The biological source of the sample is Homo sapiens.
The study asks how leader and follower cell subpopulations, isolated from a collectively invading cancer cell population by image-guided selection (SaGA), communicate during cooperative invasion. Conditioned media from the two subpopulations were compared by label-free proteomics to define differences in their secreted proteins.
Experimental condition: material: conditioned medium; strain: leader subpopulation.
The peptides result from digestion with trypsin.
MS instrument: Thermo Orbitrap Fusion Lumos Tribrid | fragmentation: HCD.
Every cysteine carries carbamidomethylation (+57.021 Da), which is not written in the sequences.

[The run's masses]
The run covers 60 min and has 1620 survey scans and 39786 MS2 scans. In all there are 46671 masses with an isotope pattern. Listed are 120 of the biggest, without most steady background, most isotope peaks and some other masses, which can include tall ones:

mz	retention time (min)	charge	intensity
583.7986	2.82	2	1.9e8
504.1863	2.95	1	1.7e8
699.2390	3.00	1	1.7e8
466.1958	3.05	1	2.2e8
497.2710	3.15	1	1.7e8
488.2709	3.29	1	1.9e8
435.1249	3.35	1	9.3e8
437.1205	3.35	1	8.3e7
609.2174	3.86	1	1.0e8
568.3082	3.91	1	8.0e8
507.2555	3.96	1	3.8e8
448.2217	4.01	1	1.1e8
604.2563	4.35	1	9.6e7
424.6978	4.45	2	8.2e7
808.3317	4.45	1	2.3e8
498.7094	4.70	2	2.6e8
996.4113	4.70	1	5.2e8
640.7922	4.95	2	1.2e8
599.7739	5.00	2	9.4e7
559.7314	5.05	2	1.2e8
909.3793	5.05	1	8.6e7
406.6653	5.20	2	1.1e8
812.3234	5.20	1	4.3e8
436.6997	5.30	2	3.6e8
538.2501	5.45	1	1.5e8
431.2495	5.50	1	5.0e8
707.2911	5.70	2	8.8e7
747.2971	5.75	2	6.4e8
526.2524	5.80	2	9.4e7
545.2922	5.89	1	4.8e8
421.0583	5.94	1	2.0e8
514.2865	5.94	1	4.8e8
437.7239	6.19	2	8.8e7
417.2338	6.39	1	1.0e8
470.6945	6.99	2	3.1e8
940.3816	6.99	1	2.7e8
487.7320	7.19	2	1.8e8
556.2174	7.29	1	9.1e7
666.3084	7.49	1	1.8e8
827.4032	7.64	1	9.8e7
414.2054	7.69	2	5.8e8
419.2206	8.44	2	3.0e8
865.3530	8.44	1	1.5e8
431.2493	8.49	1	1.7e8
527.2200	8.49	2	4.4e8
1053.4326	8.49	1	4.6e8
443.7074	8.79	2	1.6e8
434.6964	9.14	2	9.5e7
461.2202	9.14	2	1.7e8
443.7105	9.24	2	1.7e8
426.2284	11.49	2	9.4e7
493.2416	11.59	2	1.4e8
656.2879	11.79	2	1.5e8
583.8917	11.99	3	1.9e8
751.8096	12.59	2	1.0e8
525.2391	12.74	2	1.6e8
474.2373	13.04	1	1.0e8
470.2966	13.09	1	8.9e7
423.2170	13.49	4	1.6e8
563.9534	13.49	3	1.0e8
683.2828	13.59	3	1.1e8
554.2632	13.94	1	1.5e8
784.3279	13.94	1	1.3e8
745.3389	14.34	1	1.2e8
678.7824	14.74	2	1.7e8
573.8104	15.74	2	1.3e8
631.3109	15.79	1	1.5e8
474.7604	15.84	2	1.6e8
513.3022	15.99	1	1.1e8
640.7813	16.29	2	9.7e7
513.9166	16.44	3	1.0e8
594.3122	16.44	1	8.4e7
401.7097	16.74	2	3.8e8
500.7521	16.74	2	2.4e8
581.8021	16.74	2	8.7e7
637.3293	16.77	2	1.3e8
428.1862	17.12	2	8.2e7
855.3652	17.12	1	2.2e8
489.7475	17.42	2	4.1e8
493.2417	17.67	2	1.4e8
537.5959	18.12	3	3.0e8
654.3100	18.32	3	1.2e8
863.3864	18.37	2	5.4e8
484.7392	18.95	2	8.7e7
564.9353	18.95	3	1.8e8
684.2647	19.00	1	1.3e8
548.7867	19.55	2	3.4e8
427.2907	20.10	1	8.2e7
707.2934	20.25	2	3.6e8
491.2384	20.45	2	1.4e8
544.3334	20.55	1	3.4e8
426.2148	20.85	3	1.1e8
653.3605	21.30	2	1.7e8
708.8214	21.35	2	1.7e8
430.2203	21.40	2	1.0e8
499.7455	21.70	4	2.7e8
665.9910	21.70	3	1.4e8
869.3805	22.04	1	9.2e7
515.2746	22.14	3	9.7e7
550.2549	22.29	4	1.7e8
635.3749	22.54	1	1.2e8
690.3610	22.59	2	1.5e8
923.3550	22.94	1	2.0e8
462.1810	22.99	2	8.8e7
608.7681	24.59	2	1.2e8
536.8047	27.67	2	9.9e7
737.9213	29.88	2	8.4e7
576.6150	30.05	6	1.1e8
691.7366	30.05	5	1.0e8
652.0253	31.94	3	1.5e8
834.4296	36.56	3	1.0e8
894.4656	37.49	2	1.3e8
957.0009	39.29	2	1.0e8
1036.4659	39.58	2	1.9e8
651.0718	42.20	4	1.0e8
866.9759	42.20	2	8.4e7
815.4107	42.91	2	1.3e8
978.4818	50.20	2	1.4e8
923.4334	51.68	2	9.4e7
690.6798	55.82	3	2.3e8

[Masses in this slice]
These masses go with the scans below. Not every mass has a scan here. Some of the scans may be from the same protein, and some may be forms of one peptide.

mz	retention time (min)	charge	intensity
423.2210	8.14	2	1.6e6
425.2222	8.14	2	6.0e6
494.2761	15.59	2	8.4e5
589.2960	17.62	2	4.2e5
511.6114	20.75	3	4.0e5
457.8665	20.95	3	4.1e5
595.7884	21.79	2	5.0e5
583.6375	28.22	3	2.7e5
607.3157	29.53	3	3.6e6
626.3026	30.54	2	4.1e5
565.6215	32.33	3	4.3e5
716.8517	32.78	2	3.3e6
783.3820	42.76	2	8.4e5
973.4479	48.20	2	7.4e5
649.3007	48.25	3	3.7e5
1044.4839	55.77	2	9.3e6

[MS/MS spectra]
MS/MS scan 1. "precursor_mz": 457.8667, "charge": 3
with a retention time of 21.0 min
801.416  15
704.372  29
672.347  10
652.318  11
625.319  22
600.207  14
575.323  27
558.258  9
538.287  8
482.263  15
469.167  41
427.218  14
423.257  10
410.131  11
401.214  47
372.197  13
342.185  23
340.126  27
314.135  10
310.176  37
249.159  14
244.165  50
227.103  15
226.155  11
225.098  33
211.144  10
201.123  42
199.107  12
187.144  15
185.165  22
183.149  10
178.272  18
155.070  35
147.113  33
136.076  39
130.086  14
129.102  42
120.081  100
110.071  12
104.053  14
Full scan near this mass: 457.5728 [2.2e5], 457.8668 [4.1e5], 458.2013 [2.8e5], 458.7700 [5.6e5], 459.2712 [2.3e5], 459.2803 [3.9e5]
First choice: SHDEMFSDIYK
ID confidence: 99%
Source protein: Translationally-controlled tumor protein (TPT1, P13693)
Peak assignments: Imm-M 104.053; Imm-H 110.071; Imm-F 120.081; y1-H2O+ 129.102; y1-NH3+ 130.086; Imm-Y 136.076; y1+ 147.113; b2+ 225.098; y2+ 310.176; b3+ 340.126; y3+ 423.257; b4+ 469.167; y4+ 538.287; b5+ 600.207; y5+ 625.319

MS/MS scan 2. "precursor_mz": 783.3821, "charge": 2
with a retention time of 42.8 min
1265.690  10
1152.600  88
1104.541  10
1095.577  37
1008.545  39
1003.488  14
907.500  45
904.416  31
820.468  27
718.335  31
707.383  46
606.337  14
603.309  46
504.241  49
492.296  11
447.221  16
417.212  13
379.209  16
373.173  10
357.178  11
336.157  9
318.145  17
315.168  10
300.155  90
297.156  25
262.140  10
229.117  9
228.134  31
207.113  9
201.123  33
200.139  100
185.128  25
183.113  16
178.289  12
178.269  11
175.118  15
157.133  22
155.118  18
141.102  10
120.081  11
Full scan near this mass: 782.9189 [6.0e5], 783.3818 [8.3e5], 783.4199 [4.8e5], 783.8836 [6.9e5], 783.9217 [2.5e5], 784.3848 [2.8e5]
First choice: NISFTVWDVGGQDK
ID confidence: 99%
Source protein: ADP-ribosylation factor 1 (ARF1, P84077) (or a close relative)
Peak assignments: Imm-F 120.081; a2+ 200.139; b2+ 228.134; y2+ 262.140; b3-H2O+ 297.156; b3+ 315.168; internal SFT-H2O 318.145; internal SFT 336.157; y3-NH3+ 373.173; y4+ 447.221; y5+ 504.241; y6+ 603.309; y7+ 718.335; y8+ 904.416; y9+ 1003.488; y10+ 1104.541

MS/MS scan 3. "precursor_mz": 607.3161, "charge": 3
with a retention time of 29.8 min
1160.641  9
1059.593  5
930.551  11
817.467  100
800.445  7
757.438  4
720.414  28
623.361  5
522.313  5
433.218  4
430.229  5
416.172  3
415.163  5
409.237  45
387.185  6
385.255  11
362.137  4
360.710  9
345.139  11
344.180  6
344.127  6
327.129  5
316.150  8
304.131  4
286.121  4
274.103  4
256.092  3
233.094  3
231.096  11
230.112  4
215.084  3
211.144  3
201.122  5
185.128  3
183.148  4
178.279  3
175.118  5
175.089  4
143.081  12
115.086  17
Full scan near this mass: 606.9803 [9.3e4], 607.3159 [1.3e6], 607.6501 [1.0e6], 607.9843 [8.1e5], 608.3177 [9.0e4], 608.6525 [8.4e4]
First choice: AASDIAMTELPPTHPIR
ID confidence: 99%
Source protein: 14-3-3 protein epsilon (YWHAE, P62258)
Peak assignments: a2+ 115.086; b2+ 143.081; y1+ 175.118; internal LP-CO 183.148; internal IA 185.128; internal LP 211.144; internal MT-H2O 215.084; b3+ 230.112; internal TE 231.096; internal MT 233.094; internal ASD-H2O 256.092; internal ASD 274.103; internal AMT-H2O 286.121; internal AMT 304.131; internal SDI 316.150; b4-H2O+ 327.129; internal MTE-H2O 344.127; internal TEL 344.180; b4+ 345.139; y6++ 360.710; internal MTE 362.137; y3+ 385.255; internal ASDI 387.185; y7++ 409.237; internal PPTH 433.218; y4+ 522.313; y5+ 623.361; y6+ 720.414; y7-NH3+ 800.445; y7+ 817.467; y8+ 930.551; y9+ 1059.593; y10+ 1160.641

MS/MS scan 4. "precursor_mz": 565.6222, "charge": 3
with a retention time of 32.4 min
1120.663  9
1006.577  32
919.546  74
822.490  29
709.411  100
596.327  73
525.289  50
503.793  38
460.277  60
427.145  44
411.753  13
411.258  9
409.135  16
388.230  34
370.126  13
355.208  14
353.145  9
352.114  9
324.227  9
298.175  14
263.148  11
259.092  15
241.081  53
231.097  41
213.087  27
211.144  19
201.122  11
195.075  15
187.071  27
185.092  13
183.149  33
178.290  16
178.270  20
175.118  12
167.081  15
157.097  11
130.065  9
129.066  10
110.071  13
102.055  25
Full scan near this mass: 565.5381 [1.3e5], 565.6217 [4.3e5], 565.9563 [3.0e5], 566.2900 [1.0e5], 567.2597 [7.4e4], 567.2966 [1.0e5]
First choice: EEEGMLSPILAHGGVR
ID confidence: 99%
Source protein: AP-1 complex subunit mu-1 (AP1M1, Q9BXS5)
Peak assignments: a1+ 102.055; Imm-H 110.071; internal GV 157.097; internal SP-H2O 167.081; y1+ 175.118; internal PI-CO 183.149; internal SP 185.092; internal EG 187.071; internal LS 201.122; internal PI 211.144; a2+ 231.097; b2-H2O+ 241.081; b2+ 259.092; y5++ 263.148; internal LSP 298.175; internal PIL 324.227; y7++ 355.208; b3-H2O+ 370.126; y4+ 388.230; internal LSPI 411.258; y8++ 411.753; b4-H2O+ 427.145; y9++ 460.277; y10++ 503.793; y5+ 525.289; y6+ 596.327; y7+ 709.411; y8+ 822.490; y9+ 919.546; y10+ 1006.577

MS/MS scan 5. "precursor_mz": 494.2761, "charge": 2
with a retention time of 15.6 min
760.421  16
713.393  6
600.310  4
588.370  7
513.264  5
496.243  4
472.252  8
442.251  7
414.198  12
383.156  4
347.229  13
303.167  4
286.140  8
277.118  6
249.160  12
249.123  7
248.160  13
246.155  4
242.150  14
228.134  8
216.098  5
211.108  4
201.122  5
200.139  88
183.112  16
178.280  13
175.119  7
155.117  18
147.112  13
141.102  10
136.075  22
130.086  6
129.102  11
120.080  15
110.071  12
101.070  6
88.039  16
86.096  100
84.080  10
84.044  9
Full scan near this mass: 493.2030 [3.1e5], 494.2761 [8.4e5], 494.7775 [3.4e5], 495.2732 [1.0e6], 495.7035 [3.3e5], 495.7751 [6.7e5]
First choice: NIGDLQVTK
ID confidence: 99%
Source protein: 26S proteasome non-ATPase regulatory subunit 13 (PSMD13, Q9UNM6)
Peak assignments: Imm-Q-NH3 84.044; Imm-K-NH3 84.080; Imm-L/I 86.096; Imm-D 88.039; Imm-Q 101.070; y1-H2O+ 129.102; y1-NH3+ 130.086; y1+ 147.112; internal VT-H2O 183.112; a2+ 200.139; internal VT 201.122; b2-NH3+ 211.108; b2+ 228.134; internal LQ 242.150; y2+ 248.160; internal IGD 286.140; y3+ 347.229; b4-NH3+ 383.156; internal GDLQ 414.198; b5-NH3+ 496.243; b5+ 513.264; y5+ 588.370; y7+ 760.421

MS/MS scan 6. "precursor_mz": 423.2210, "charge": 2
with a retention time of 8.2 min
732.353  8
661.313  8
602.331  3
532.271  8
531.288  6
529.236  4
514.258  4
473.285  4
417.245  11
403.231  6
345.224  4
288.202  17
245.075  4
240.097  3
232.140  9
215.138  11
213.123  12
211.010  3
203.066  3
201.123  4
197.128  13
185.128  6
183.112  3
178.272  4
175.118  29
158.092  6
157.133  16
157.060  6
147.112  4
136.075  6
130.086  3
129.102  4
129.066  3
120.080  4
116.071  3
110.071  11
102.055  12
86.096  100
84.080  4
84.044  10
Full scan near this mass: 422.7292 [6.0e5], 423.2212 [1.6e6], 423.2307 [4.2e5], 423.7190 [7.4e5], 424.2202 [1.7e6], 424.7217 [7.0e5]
First choice: LAEDELR
ID confidence: 98%
Source protein: ADP-ribosylation factor 1 (ARF1, P84077) (or a close relative)
Peak assignments: Imm-E-H2O 84.044; Imm-L/I 86.096; Imm-E 102.055; a2+ 157.133; y1-NH3+ 158.092; y1+ 175.118; b2+ 185.128; internal ED 245.075; y2+ 288.202; y3+ 417.245; y4-H2O+ 514.258; y4+ 532.271; y5+ 661.313; y6+ 732.353

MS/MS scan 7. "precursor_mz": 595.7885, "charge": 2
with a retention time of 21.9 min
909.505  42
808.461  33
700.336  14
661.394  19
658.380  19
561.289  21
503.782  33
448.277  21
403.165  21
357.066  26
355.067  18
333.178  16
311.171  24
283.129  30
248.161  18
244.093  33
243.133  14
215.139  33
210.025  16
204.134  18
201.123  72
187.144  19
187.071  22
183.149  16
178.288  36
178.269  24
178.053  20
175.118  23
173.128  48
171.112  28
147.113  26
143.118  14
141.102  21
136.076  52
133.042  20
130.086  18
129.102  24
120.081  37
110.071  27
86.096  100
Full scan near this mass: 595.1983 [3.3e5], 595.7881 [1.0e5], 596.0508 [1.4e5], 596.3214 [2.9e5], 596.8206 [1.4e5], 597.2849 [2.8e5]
First choice: ADGLCLEVEGK
ID confidence: 99%
Source protein: Translationally-controlled tumor protein (TPT1, P13693)
Peak assignments: Imm-L/I 86.096; y1-H2O+ 129.102; y1-NH3+ 130.086; Imm-C(cam) 133.042; y1+ 147.113; b2+ 187.071; y2+ 204.134; b3+ 244.093; y3+ 333.178; internal CLE 403.165; y5+ 561.289

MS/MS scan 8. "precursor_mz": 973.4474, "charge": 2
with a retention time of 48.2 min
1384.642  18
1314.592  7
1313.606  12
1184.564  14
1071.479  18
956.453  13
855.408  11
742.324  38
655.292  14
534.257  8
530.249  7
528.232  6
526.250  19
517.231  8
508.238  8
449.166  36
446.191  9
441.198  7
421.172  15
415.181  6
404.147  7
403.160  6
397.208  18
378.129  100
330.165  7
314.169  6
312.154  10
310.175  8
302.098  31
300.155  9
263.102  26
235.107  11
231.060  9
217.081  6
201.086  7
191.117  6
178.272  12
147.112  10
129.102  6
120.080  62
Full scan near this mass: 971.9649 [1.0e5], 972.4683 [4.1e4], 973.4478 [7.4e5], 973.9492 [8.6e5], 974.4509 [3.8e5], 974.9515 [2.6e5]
First choice: FDDAIAELDTLSEESYK
ID confidence: 99%
Source protein: 14-3-3 protein epsilon (YWHAE, P62258)
Peak assignments: Imm-F 120.080; y1-H2O+ 129.102; y1+ 147.112; internal AE 201.086; internal DT 217.081; internal DD 231.060; a2+ 235.107; b2+ 263.102; internal DAI 300.155; internal DDA 302.098; y2+ 310.175; internal LDT-H2O 312.154; internal IAE 314.169; internal LDT 330.165; b3+ 378.129; y3+ 397.208; internal DDAI 415.181; a4+ 421.172; b4+ 449.166; y4-H2O+ 508.238; y4+ 526.250; y5+ 655.292; y6+ 742.324; y7+ 855.408; y8+ 956.453; y9+ 1071.479; y10+ 1184.564; y11+ 1313.606; y12+ 1384.642

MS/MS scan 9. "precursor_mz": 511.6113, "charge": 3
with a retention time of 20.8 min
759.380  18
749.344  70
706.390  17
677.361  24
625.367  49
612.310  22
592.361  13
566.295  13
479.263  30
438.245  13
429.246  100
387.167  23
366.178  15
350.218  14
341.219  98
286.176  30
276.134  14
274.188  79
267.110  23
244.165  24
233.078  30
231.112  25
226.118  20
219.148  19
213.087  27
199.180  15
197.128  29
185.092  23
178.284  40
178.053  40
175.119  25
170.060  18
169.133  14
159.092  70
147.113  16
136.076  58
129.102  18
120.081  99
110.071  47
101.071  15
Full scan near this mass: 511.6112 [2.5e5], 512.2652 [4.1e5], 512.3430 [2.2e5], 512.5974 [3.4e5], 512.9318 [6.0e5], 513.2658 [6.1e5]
First choice: IVHELNPNFQPPK
ID confidence: 99%
Source protein: Asparagine--tRNA ligase, cytoplasmic (NARS1, O43776)
Peak assignments: Imm-Q 101.071; Imm-H 110.071; Imm-F 120.081; y1-H2O+ 129.102; y1+ 147.113; y2+ 244.165; y3+ 341.219; b3+ 350.218; internal VHE 366.178; b4+ 479.263; b6+ 706.390

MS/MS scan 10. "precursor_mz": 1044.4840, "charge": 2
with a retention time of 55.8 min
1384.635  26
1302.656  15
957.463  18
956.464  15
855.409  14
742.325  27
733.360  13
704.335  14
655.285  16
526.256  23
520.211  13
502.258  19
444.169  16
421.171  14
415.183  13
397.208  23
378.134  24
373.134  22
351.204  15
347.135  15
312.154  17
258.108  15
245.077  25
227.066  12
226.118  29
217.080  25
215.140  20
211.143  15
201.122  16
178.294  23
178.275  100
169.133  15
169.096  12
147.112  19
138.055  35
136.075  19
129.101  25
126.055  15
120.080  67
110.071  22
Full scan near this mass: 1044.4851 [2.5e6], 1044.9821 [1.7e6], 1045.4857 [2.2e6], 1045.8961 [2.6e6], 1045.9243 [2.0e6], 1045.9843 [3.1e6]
Relative to scan 8, the neutral mass is about 142.07 Da heavier. The peaks in common include scan 8's y1+, y3+, y4+, y5+, y6+, y7+, y8+ and y12+. Shifted by that mass: scan 8's b3+ to 520.211 (b5+ here).
First choice: AAFDDAIAELDTLSEESYK
ID confidence: 99%
Source protein: 14-3-3 protein epsilon (YWHAE, P62258)
Peak assignments: Imm-F 120.080; y1-H2O+ 129.101; Imm-Y 136.075; y1+ 147.112; y3+ 397.208; internal DDAI 415.183; b5+ 520.211; y4+ 526.256; y5+ 655.285; b7+ 704.335; y6+ 742.325; y7+ 855.409; y8+ 956.464; y8+ 13C 957.463; y12+ 1384.635

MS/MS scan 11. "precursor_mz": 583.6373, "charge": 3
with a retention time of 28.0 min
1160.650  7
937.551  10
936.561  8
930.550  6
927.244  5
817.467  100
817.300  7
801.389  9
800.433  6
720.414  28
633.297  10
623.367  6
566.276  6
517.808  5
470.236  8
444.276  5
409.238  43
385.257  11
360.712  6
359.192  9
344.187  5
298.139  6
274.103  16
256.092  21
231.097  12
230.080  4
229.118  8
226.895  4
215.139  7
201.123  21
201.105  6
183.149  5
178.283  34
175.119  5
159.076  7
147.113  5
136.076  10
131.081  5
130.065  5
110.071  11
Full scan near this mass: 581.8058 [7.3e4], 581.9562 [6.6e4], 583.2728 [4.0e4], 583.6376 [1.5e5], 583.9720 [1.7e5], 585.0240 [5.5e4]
Compared with scan 3, the neutral mass is about 71.04 Da lighter. Recurring here: that scan's y3+, y5+, y6+, y6++, y7+, y7++, y8+ and y10+. Moved by the same mass: that scan's b3+ to 159.076 (b2+ here), b4+ to 274.103 (b3+ here).
First choice: ASDIAMTELPPTHPIR
ID confidence: 99%
Source protein: 14-3-3 protein epsilon (YWHAE, P62258)
Peak assignments: Imm-H 110.071; a2+ 131.081; b2+ 159.076; y1+ 175.119; internal DI-CO 201.123; internal DI 229.118; internal TE 231.097; b3-H2O+ 256.092; b3+ 274.103; y6++ 360.712; y3+ 385.257; y7++ 409.238; y5+ 623.367; y6+ 720.414; y7+ 817.467; y8+ 930.550; y10+ 1160.650

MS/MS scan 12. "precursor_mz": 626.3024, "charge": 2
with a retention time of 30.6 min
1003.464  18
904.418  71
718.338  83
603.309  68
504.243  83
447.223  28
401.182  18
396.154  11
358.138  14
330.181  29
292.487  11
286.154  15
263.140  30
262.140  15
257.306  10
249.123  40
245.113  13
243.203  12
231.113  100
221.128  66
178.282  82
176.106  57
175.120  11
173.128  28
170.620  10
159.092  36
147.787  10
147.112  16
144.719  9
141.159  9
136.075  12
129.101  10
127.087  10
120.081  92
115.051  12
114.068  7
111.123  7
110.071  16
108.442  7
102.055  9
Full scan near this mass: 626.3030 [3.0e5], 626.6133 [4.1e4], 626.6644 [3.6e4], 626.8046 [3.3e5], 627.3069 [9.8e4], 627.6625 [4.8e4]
Compared with scan 2, the neutral mass is about 314.16 Da lighter. Recurring here: that scan's y2+, y4+, y5+, y6+, y7+ and y8+.
First choice: FTVWDVGGQDK
ID confidence: 99%
Source protein: ADP-ribosylation factor 1 (ARF1, P84077) (or a close relative)
Peak assignments: internal GG 115.051; Imm-F 120.081; y1-H2O+ 129.101; y1+ 147.112; Imm-W 159.092; a2+ 221.128; b2-H2O+ 231.113; y2-NH3+ 245.113; b2+ 249.123; y2+ 262.140; internal VW 286.154; b3-H2O+ 330.181; internal GGQD 358.138; internal VWD 401.182; y4+ 447.223; y5+ 504.243; y6+ 603.309; y7+ 718.338; y8+ 904.418; y9+ 1003.464

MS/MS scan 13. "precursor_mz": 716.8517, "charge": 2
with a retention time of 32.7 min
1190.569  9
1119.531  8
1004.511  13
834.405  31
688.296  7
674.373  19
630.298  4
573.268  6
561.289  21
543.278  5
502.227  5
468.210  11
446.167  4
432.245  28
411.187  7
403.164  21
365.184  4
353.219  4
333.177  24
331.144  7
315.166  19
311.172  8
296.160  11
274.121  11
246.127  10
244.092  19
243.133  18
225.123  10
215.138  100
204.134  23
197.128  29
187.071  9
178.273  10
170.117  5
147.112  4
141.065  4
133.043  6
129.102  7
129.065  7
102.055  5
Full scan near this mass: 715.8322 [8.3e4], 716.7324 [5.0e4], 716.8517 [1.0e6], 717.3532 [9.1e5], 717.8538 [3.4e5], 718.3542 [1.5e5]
Against scan 7, this peptide measures about 242.13 Da heavier. Recurring here: that scan's y1+, y2+, y3+ and y5+.
First choice: EIADGLCLEVEGK
ID confidence: 99%
Source protein: Translationally-controlled tumor protein (TPT1, P13693)
Peak assignments: a1+ 102.055; y1-H2O+ 129.102; Imm-C(cam) 133.043; y1+ 147.112; internal AD 187.071; y2+ 204.134; a2+ 215.138; b2-H2O+ 225.123; b2+ 243.133; internal ADG 244.092; internal LC-CO 246.127; internal LC 274.121; b3-H2O+ 296.160; y3-H2O+ 315.166; internal GLC 331.144; y3+ 333.177; internal CLE 403.164; b4-H2O+ 411.187; y4+ 432.245; internal DGLC 446.167; b5-H2O+ 468.210; y5-H2O+ 543.278; y5+ 561.289; y6+ 674.373; y7+ 834.405; y9+ 1004.511; y10+ 1119.531; y11+ 1190.569

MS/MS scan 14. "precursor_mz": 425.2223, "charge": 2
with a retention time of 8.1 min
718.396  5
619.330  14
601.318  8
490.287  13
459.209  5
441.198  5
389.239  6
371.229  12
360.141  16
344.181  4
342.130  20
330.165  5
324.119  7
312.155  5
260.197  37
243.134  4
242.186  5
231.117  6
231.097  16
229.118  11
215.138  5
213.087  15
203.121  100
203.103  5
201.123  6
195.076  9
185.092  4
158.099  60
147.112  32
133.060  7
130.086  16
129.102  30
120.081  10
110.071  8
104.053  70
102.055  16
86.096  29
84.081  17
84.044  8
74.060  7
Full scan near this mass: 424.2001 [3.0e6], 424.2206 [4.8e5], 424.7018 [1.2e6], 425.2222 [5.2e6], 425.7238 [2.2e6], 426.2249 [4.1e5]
First choice: MVETELK
ID confidence: 99%
Source protein: 14-3-3 protein epsilon (YWHAE, P62258)
Peak assignments: Imm-T 74.060; Imm-E-H2O 84.044; Imm-K-NH3 84.081; Imm-L/I 86.096; Imm-E 102.055; Imm-M 104.053; y1-H2O+ 129.102; y1-NH3+ 130.086; y1+ 147.112; internal VE-CO 201.123; internal ET-CO 203.103; a2+ 203.121; internal ET-H2O 213.087; internal EL-CO 215.138; internal VE 229.118; internal ET 231.097; b2+ 231.117; y2-H2O+ 242.186; internal EL 243.134; y2+ 260.197; internal VET-H2O 312.155; internal VET 330.165; internal ETE-H2O 342.130; internal TEL 344.181; internal ETE 360.141; y3-H2O+ 371.229; y3+ 389.239; internal VETE 459.209; y4+ 490.287; y5-H2O+ 601.318; y5+ 619.330; y6+ 718.396

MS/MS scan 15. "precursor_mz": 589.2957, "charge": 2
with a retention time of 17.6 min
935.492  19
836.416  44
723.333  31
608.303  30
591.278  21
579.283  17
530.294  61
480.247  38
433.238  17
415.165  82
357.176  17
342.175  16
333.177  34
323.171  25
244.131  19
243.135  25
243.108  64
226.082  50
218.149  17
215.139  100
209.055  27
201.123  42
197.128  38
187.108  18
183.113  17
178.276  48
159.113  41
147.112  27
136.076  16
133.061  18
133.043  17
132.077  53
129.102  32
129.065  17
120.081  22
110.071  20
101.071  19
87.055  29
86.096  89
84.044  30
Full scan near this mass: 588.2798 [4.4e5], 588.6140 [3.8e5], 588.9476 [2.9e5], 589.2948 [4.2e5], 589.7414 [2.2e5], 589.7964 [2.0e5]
First choice: NQVLDQFGEK
ID confidence: 99%
Source protein: 26S proteasome non-ATPase regulatory subunit 3 (PSMD3, O43242)
Peak assignments: Imm-E-H2O 84.044; Imm-L/I 86.096; a1+ 87.055; Imm-Q 101.071; Imm-F 120.081; y1-H2O+ 129.102; y1+ 147.112; b2-NH3+ 226.082; b2+ 243.108; y3+ 333.177; b3+ 342.175; internal LDQ 357.176; y4+ 480.247; y5-NH3+ 591.278; y5+ 608.303; y6+ 723.333; y7+ 836.416; y8+ 935.492

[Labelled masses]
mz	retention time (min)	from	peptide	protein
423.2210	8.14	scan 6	LAEDELR	ARF1 (or a close relative)
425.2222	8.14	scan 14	MVETELK	YWHAE
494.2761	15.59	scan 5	NIGDLQVTK	PSMD13
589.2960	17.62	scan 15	NQVLDQFGEK	PSMD3
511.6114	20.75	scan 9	IVHELNPNFQPPK	NARS1
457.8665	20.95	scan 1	SHDEMFSDIYK	TPT1
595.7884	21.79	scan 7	ADGLCLEVEGK	TPT1
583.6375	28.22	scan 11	ASDIAMTELPPTHPIR	YWHAE
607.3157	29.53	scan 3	AASDIAMTELPPTHPIR	YWHAE
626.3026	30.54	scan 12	FTVWDVGGQDK	ARF1 (or a close relative)
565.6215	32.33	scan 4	EEEGMLSPILAHGGVR	AP1M1
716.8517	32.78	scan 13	EIADGLCLEVEGK	TPT1
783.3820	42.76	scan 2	NISFTVWDVGGQDK	ARF1 (or a close relative)
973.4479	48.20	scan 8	FDDAIAELDTLSEESYK	YWHAE
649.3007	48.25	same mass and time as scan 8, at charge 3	FDDAIAELDTLSEESYK	YWHAE
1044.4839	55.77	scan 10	AAFDDAIAELDTLSEESYK	YWHAE

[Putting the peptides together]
- Scans 1, 7 and 13: 3 peptides of Translationally-controlled tumor protein (TPT1, P13693). These scans cover residues 9-19 and 22-34 of its 172 residues.
- Scans 2, 6 and 12: 3 peptides of ADP-ribosylation factor 1 (ARF1, P84077). These scans cover residues 60-73 and 111-117 of its 181 residues. Each could also come from a close relative.
- Scans 3, 8, 10, 11 and 14: 5 peptides of 14-3-3 protein epsilon (YWHAE, P62258). These scans cover residues 88-94, 154-170 and 197-215 of its 255 residues.